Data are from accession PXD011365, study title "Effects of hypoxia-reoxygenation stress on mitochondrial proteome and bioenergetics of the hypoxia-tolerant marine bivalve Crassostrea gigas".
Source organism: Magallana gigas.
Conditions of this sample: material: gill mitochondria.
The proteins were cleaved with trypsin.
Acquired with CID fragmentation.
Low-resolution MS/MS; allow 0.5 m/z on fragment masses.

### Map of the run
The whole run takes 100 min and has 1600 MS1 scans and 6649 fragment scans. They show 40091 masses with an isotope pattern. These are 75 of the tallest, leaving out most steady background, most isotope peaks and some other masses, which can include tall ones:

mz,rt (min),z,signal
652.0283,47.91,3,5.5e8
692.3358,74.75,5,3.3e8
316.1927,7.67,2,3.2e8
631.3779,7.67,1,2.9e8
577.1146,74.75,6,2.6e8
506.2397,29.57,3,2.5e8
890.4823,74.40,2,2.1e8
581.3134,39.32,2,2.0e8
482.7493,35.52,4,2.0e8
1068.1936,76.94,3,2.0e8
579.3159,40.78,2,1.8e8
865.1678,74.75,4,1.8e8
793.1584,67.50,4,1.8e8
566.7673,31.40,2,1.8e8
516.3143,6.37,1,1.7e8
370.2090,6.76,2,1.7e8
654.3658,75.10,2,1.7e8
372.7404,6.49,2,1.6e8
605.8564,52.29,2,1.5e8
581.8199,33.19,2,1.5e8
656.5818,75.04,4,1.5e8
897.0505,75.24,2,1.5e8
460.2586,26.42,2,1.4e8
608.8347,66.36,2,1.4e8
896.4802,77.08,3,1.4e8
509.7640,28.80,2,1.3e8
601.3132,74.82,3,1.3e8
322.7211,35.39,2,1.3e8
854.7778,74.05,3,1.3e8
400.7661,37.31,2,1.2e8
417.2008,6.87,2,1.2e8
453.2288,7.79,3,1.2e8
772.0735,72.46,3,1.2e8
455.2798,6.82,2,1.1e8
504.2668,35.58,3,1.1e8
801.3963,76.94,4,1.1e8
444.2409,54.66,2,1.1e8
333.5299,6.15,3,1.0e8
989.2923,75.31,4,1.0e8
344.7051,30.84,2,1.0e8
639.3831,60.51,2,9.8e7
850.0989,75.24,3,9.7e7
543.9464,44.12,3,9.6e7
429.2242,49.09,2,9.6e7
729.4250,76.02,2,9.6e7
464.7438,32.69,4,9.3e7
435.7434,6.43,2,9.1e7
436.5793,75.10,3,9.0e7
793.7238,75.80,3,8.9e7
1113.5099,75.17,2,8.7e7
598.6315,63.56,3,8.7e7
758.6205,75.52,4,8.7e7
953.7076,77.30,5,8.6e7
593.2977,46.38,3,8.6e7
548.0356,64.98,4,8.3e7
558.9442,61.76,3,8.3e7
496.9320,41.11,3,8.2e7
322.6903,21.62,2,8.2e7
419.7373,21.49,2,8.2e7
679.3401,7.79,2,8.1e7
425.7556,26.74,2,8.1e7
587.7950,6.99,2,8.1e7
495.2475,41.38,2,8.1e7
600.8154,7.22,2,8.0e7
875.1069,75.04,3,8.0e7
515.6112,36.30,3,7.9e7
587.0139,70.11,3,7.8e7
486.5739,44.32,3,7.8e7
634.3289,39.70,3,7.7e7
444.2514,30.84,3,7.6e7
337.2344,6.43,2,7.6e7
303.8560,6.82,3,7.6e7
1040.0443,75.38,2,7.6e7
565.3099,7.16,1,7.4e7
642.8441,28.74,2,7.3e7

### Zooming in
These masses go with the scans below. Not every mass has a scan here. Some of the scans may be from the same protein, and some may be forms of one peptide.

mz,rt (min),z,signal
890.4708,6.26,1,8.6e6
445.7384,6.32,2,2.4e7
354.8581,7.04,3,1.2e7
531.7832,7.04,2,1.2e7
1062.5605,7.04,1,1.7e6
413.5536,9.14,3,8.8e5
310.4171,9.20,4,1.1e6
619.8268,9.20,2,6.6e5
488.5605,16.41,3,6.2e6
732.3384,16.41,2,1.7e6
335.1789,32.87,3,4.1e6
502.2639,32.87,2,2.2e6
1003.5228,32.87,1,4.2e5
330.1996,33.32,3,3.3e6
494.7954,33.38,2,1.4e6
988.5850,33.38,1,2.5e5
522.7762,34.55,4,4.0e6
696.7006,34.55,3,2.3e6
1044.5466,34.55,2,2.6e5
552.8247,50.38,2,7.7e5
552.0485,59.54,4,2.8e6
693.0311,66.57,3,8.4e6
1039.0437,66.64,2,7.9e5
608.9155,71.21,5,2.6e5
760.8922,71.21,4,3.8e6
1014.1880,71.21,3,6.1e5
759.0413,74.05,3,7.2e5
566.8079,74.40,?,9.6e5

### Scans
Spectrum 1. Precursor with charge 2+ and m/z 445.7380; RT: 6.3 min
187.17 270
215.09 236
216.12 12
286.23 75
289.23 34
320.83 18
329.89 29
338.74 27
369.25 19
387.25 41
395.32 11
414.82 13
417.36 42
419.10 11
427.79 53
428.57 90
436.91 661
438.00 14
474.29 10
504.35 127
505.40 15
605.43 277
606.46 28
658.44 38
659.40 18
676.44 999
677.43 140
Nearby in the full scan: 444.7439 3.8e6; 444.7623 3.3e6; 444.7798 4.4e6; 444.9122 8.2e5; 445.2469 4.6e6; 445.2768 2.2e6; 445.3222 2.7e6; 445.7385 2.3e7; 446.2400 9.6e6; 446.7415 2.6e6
Proposed peptides:
* TLATSQNR [almost certain]
Peak identities: 187.17 a2+, 215.09 b2+, 286.23 b3+, 289.23 y2+, 329.89 y6-H2O++, 338.74 y6++, 369.25 b4-H2O+, 387.25 b4+, 417.36 y3+, 436.91 parent-H2O++, 474.29 b5+, 504.35 y4+, 505.40 y4+ isotope, 605.43 y5+, 606.46 y5+ isotope, 658.44 y6-H2O+, 676.44 y6+, 677.43 y6+ isotope

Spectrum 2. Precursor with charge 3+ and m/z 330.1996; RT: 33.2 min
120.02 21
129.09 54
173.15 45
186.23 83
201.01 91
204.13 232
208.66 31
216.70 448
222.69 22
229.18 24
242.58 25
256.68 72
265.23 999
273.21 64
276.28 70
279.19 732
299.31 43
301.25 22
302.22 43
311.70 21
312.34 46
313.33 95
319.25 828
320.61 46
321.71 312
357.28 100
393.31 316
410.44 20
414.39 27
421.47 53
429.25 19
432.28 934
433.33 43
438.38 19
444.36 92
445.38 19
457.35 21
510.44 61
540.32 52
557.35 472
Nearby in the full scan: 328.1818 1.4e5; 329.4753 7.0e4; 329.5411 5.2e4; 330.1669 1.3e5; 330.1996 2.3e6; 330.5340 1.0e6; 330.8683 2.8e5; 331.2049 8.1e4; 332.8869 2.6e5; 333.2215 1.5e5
Proposed peptides:
* FKPALLDGK [almost certain]
Peak identities: 186.23 y2-H2O+, 204.13 y2+, 216.70 y4++, 222.69 b4++, 273.21 y5++, 276.28 b2+, 279.19 b5++, 301.25 y3-H2O+, 302.22 y3-NH3+, 319.25 y3+, 357.28 y7++, 393.31 b7++, 421.47 y8++, 432.28 y4+, 433.33 y4+ isotope, 444.36 b4+, 445.38 b4+ isotope, 557.35 b5+

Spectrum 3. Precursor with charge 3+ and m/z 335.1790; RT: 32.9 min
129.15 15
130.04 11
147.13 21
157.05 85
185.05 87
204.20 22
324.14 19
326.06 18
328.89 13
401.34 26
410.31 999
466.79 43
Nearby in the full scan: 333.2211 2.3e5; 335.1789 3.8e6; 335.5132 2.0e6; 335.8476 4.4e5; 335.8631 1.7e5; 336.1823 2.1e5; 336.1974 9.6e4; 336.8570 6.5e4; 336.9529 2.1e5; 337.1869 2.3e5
Proposed peptides:
* ALGDYIHSK [almost certain]
Peak identities: 147.13 y1+, 157.05 a2+, 185.05 b2+, 401.34 y7-H2O++, 410.31 y7++, 466.79 y8++

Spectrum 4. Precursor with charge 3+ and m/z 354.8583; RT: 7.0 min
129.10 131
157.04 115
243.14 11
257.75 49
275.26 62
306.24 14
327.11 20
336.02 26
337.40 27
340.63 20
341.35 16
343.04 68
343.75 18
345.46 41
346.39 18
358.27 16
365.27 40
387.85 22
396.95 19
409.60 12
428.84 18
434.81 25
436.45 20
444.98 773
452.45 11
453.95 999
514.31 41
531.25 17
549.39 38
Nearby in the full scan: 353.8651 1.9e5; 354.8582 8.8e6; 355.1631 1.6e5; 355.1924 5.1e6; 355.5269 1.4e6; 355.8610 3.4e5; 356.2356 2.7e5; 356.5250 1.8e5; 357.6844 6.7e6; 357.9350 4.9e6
Proposed peptides:
* GVNKDPSFAK [almost certain]
Peak identities: 129.10 a2+ or y1-H2O+, 157.04 b2+, 257.75 b5++, 275.26 y5++, 336.02 y9+++, 365.27 y3+, 387.85 y7-H2O++, 444.98 y8-H2O++, 453.95 y8++, 514.31 b5+, 549.39 y5+

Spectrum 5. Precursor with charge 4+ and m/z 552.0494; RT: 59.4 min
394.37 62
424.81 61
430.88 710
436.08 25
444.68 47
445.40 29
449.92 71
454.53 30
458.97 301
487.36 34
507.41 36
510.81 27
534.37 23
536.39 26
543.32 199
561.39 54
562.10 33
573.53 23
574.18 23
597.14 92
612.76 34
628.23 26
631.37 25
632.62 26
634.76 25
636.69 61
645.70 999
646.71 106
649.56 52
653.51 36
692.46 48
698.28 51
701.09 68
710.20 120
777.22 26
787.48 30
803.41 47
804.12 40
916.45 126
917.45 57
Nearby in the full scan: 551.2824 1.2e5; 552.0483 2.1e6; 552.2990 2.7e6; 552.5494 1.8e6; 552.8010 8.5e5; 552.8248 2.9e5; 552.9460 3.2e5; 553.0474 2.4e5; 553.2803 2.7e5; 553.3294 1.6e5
Proposed peptides:
* LFHYPEEPATLYLTNLRK [highly likely]
Peak identities: 430.88 y11+++, 458.97 b7++, 597.14 y10++, 631.37 y5+, 645.70 y11++, 710.20 y12++, 787.48 b6+, 916.45 b7+, 917.45 b7+ isotope

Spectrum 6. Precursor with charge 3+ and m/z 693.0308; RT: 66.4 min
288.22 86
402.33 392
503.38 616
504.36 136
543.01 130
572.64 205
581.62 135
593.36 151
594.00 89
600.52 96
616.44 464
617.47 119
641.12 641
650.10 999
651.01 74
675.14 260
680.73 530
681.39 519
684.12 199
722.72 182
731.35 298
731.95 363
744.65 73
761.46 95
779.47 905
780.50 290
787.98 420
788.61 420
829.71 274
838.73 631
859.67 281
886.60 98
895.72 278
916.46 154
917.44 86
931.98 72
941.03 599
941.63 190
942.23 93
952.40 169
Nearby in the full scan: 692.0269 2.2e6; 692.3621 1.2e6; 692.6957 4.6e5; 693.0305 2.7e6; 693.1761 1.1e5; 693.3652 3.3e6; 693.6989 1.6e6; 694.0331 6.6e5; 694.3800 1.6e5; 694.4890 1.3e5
Relative to scan 5, this peptide measures about 128.10 Da lighter. Shared peaks include that scan's b7+. Shifted by that mass, divided by the ion's charge: that scan's y5+ to 503.38 (y4+ here), y11++ to 581.62 (y10++ here).
Proposed peptides:
* LFHYPEEPATLYLTNLR [almost certain]
Peak identities: 288.22 y2+, 402.33 y3+, 503.38 y4+, 504.36 y4+ isotope, 543.01 b9++, 581.62 y10++, 593.36 b10++, 616.44 y5+, 617.47 y5+ isotope, 650.10 b11++, 731.35 b12++, 761.46 y6-H2O+, 779.47 y6+, 780.50 y6+ isotope, 787.98 b13++, 829.71 b14-H2O++, 838.73 b14++, 886.60 b15-H2O++, 895.72 b15++, 916.46 b7+, 917.44 b7+ isotope, 952.40 b16++

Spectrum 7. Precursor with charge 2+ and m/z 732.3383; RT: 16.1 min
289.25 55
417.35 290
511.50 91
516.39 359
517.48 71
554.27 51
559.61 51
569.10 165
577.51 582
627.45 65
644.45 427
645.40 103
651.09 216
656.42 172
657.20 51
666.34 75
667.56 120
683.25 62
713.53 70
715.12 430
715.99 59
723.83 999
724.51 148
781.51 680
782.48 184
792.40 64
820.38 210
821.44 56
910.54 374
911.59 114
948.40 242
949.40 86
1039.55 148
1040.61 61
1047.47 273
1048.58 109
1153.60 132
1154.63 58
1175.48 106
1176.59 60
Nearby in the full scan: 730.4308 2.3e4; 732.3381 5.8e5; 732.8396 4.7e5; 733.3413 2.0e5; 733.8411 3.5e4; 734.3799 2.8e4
Proposed peptides:
* YFNEEHQVQNR [almost certain]
Peak identities: 289.25 y2+, 417.35 y3+, 511.50 y8-H2O++, 516.39 y4+, 517.48 y4+ isotope, 554.27 b4+, 577.51 y9++, 627.45 y5-NH3+, 644.45 y5+, 645.40 y5+ isotope, 651.09 y10++, 666.34 b5-NH3+, 683.25 b5+, 781.51 y6+, 782.48 y6+ isotope, 792.40 a6+, 820.38 b6+, 821.44 b6+ isotope, 910.54 y7+, 911.59 y7+ isotope, 948.40 b7+, 949.40 b7+ isotope, 1039.55 y8+, 1040.61 y8+ isotope, 1047.47 b8+, 1048.58 b8+ isotope, 1153.60 y9+, 1154.63 y9+ isotope, 1175.48 b9+, 1176.59 b9+ isotope

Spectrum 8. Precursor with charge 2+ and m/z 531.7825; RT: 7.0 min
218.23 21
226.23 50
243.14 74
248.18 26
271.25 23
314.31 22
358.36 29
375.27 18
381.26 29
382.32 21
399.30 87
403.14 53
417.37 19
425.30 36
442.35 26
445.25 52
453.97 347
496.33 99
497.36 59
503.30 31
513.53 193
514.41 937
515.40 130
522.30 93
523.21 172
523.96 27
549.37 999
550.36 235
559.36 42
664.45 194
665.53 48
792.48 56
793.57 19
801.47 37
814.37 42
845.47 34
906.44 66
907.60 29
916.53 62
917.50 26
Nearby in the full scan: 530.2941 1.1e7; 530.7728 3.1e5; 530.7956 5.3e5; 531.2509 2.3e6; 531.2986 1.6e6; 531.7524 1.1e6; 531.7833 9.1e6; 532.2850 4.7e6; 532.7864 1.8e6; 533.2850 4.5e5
Same neutral mass as scan 4, at another charge and at about the same time. Recurring here: scan 4's b5+, y5+ and y8++.
Proposed peptides:
* GVNKDPSFAK [almost certain]
Peak identities: 218.23 y2+, 243.14 a3+, 271.25 b3+, 381.26 b4-H2O+, 399.30 b4+, 453.97 y8++, 496.33 b5-H2O+, 503.30 y9++, 514.41 b5+, 515.40 b5+ isotope, 522.30 parent-H2O++, 549.37 y5+, 550.36 y5+ isotope, 664.45 y6+, 665.53 y6+ isotope, 792.48 y7+, 793.57 y7+ isotope, 845.47 b8+, 906.44 y8+, 907.60 y8+ isotope, 916.53 b9+, 917.50 b9+ isotope

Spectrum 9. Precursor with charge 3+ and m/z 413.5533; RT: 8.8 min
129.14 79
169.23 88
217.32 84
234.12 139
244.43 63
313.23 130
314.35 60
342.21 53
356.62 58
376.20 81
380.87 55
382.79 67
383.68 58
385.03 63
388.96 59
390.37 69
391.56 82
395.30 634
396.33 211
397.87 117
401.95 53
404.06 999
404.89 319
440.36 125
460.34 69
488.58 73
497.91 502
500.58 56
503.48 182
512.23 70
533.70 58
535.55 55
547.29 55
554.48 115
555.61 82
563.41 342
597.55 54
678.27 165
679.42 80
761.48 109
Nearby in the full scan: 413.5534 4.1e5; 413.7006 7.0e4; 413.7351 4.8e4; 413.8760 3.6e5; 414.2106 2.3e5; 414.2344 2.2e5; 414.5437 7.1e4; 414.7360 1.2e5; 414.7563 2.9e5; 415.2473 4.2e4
Proposed peptides:
* LMDKYKPESK [almost certain]
Peak identities: 129.14 y1-H2O+, 217.32 a2+ or y2-NH3+, 234.12 y2+, 342.21 b3-H2O+, 376.20 y6++ or y9+++, 390.37 b6++, 440.36 y7++, 460.34 y4+, 497.91 y8++, 503.48 b8++, 554.48 y9-H2O++, 563.41 y9++, 761.48 b6-H2O+

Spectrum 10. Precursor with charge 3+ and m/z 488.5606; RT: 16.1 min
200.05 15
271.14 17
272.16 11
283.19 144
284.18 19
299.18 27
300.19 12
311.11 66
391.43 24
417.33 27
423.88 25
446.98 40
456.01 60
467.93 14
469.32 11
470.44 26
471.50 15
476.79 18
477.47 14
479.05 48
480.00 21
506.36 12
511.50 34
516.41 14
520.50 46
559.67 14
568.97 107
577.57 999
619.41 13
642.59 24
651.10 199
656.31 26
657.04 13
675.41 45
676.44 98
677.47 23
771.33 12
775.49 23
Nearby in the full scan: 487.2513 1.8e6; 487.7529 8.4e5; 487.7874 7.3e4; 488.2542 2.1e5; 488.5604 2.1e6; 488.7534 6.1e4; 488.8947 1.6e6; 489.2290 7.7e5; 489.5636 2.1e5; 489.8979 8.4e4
Same neutral mass as scan 7, in a different charge state and at about the same time. Recurring here: scan 7's y3+, y9++ and y10++.
Proposed peptides:
* YFNEEHQVQNR [almost certain]
Peak identities: 283.19 a2+, 311.11 b2+, 391.43 y6++, 417.33 y3+, 456.01 y7++, 520.50 y8++, 577.57 y9++, 651.10 y10++

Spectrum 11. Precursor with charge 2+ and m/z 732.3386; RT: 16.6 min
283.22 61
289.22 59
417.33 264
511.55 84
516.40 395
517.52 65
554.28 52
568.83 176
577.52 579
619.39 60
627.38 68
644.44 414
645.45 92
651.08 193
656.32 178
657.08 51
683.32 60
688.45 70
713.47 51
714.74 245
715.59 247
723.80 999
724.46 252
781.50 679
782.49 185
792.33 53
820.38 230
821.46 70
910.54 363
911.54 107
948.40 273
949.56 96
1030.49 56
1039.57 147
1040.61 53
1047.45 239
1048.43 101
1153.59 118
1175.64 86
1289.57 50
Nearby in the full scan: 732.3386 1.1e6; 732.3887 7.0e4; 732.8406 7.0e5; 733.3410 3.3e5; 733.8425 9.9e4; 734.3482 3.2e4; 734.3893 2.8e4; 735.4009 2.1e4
The same precursor as scan 7. Recurring here: scan 7's y4+, y5+, y6+, y7+, y8+, y9+, y9++ and y10++.
Proposed peptides:
* YFNEEHQVQNR [almost certain]
Peak identities: 283.22 a2+, 289.22 y2+, 417.33 y3+, 511.55 y8-H2O++, 516.40 y4+, 517.52 y4+ isotope, 554.28 b4+, 577.52 y9++, 627.38 y5-NH3+, 644.44 y5+, 645.45 y5+ isotope, 651.08 y10++, 683.32 b5+, 723.80 parent-H2O++, 781.50 y6+, 782.49 y6+ isotope, 792.33 a6+, 820.38 b6+, 821.46 b6+ isotope, 910.54 y7+, 911.54 y7+ isotope, 948.40 b7+, 949.56 b7+ isotope, 1030.49 b8-NH3+, 1039.57 y8+, 1040.61 y8+ isotope, 1047.45 b8+, 1048.43 b8+ isotope, 1153.59 y9+, 1175.64 b9+, 1289.57 b10+

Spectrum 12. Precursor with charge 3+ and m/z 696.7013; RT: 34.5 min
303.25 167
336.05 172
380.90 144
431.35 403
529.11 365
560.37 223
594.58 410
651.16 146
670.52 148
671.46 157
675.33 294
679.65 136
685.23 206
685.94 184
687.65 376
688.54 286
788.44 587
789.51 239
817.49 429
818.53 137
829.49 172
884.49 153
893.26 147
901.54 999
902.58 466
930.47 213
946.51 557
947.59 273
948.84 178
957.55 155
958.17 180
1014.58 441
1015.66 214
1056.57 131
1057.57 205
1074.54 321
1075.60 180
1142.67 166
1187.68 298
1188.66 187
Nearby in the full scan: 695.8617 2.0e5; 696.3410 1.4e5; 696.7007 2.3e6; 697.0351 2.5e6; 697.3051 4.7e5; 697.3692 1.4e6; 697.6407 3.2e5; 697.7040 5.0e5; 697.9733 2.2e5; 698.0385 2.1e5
Proposed peptides:
* FRENQLILQEEQEKQR [almost certain]
Peak identities: 303.25 y2+, 431.35 y3+, 560.37 y4+, 594.58 y9++, 651.16 y10++, 671.46 y5-NH3+, 675.33 b5+, 788.44 b6+, 789.51 b6+ isotope, 817.49 y6+, 818.53 y6+ isotope, 829.49 b13++, 893.26 y14++ or b14++, 901.54 b7+, 902.58 b7+ isotope, 946.51 y7+, 947.59 y7+ isotope, 957.55 b15++, 1014.58 b8+, 1015.66 b8+ isotope, 1056.57 y8-H2O+, 1057.57 y8-NH3+, 1074.54 y8+, 1075.60 y8+ isotope, 1142.67 b9+, 1187.68 y9+, 1188.66 y9+ isotope

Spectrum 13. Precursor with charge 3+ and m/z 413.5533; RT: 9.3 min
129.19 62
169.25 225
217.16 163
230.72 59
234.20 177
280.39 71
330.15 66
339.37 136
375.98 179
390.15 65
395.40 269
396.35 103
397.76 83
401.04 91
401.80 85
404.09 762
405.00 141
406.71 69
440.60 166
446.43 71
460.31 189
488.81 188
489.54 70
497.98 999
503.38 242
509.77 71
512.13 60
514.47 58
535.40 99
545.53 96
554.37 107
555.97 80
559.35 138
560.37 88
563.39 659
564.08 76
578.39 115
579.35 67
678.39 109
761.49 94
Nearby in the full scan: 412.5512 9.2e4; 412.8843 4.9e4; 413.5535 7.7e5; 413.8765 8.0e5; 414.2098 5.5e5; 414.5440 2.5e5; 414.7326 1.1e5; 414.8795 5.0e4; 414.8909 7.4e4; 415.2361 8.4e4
The same precursor as scan 9. The peaks in common include that scan's b6++, b8++, y2+, y4+, y7++, y8++ and y9++.
Proposed peptides:
* LMDKYKPESK [almost certain]
Peak identities: 129.19 y1-H2O+, 217.16 a2+ or y2-NH3+, 230.72 y4++, 234.20 y2+, 375.98 y9+++ or y6++, 390.15 b6++, 440.60 y7++, 460.31 y4+, 488.81 y8-H2O++, 497.98 y8++, 503.38 b8++, 554.37 y9-H2O++, 563.39 y9++, 761.49 b6-H2O+

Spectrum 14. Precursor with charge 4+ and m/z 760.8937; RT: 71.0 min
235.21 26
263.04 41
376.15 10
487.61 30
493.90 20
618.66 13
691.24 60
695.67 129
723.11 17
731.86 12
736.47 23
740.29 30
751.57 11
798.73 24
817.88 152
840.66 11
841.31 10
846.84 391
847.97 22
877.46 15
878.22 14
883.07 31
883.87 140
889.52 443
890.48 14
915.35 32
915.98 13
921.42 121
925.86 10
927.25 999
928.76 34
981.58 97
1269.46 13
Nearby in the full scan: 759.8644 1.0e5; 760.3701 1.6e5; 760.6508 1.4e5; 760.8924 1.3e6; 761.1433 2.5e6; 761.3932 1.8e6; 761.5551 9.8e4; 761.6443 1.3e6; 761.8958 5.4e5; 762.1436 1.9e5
Proposed peptides:
* VYLQSGNLMLNITDKDFDSNLENLKR [highly likely]
Peak identities: 235.21 a2+, 263.04 b2+, 487.61 y8++, 740.29 y12++, 798.73 y20+++, 817.88 y21+++, 846.84 y22+++, 889.52 y23+++, 927.25 y24+++, 981.58 y25+++

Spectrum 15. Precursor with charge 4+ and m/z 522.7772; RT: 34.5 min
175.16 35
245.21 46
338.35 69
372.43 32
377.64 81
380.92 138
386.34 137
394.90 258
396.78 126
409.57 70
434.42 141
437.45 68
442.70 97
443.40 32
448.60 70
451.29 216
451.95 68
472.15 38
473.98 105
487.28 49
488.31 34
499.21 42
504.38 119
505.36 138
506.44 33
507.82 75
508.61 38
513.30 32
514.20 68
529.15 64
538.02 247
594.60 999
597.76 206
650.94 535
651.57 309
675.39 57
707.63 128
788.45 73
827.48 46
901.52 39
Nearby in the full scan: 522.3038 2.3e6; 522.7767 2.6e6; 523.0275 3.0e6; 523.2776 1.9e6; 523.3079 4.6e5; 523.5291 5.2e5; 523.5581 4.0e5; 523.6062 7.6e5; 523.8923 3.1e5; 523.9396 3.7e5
Same neutral mass as scan 12, in a different charge state and at about the same time. Shared peaks include scan 12's b5+, b6+, b7+, y9++ and y10++.
Proposed peptides:
* FRENQLILQEEQEKQR [almost certain]
Peak identities: 175.16 y1+, 338.35 b5++, 394.90 b6++, 396.78 y9+++, 434.42 y10+++, 451.29 b7++, 473.98 y7++, 507.82 b8++, 538.02 y8++, 594.60 y9++, 650.94 y10++, 675.39 b5+, 707.63 y11++, 788.45 b6+, 901.52 b7+

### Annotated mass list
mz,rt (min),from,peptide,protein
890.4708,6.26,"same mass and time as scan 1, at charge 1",TLATSQNR,Prohibitin (A0A8W8K2D6)
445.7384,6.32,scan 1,TLATSQNR,Prohibitin (A0A8W8K2D6)
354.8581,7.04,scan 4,GVNKDPSFAK,Uncharacterized protein (A0A8W8JNA7)
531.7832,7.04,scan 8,GVNKDPSFAK,Uncharacterized protein (A0A8W8JNA7)
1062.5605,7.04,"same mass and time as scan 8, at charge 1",GVNKDPSFAK,Uncharacterized protein (A0A8W8JNA7)
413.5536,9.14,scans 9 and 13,LMDKYKPESK,60S ribosomal protein L7a (K1QL67)
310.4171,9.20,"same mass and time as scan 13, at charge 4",LMDKYKPESK,60S ribosomal protein L7a (K1QL67)
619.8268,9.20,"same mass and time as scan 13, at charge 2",LMDKYKPESK,60S ribosomal protein L7a (K1QL67)
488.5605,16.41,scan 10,YFNEEHQVQNR,a variant or close relative of Uncharacterized protein (A0A8W8JNA7)
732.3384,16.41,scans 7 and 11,YFNEEHQVQNR,a variant or close relative of Uncharacterized protein (A0A8W8JNA7)
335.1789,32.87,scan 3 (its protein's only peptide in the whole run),ALGDYIHSK,Alpha-galactosidase (K1QE94) (rests on one peptide)
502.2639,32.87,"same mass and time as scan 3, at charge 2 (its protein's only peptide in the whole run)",ALGDYIHSK,Alpha-galactosidase (K1QE94) (rests on one peptide)
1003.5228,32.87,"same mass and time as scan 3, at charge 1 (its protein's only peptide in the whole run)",ALGDYIHSK,Alpha-galactosidase (K1QE94) (rests on one peptide)
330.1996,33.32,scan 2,FKPALLDGK,Uncharacterized protein (A0A8W8JNA7)
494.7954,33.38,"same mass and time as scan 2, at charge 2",FKPALLDGK,Uncharacterized protein (A0A8W8JNA7)
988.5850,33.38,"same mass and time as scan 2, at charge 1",FKPALLDGK,Uncharacterized protein (A0A8W8JNA7)
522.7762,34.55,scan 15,FRENQLILQEEQEKQR,Mitochondrial import inner membrane translocase subunit TIM50 (A0A8W8HPD4)
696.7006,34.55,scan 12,FRENQLILQEEQEKQR,Mitochondrial import inner membrane translocase subunit TIM50 (A0A8W8HPD4)
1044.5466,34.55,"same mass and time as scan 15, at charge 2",FRENQLILQEEQEKQR,Mitochondrial import inner membrane translocase subunit TIM50 (A0A8W8HPD4)
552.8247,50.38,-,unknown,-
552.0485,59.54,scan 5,LFHYPEEPATLYLTNLRK,Uncharacterized protein (A0A8W8JNA7)
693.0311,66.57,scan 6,LFHYPEEPATLYLTNLR,Uncharacterized protein (A0A8W8JNA7)
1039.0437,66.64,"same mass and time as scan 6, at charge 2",LFHYPEEPATLYLTNLR,Uncharacterized protein (A0A8W8JNA7)
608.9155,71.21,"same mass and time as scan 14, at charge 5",VYLQSGNLMLNITDKDFDSNLENLKR,Prohibitin (A0A8W8K2D6)
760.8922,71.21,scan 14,VYLQSGNLMLNITDKDFDSNLENLKR,Prohibitin (A0A8W8K2D6)
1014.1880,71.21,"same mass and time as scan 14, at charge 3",VYLQSGNLMLNITDKDFDSNLENLKR,Prohibitin (A0A8W8K2D6)
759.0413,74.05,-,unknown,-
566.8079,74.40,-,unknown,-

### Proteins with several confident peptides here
- Scans 1 and 14: 2 peptides of Prohibitin (A0A8W8K2D6, Magallana gigas). These scans cover residues 33-66 of its 67 residues.
- Scans 2, 4, 5, 6, 7, 8, 10 and 11: 5 peptides of Uncharacterized protein (A0A8W8JNA7, Magallana gigas) or of its close relatives.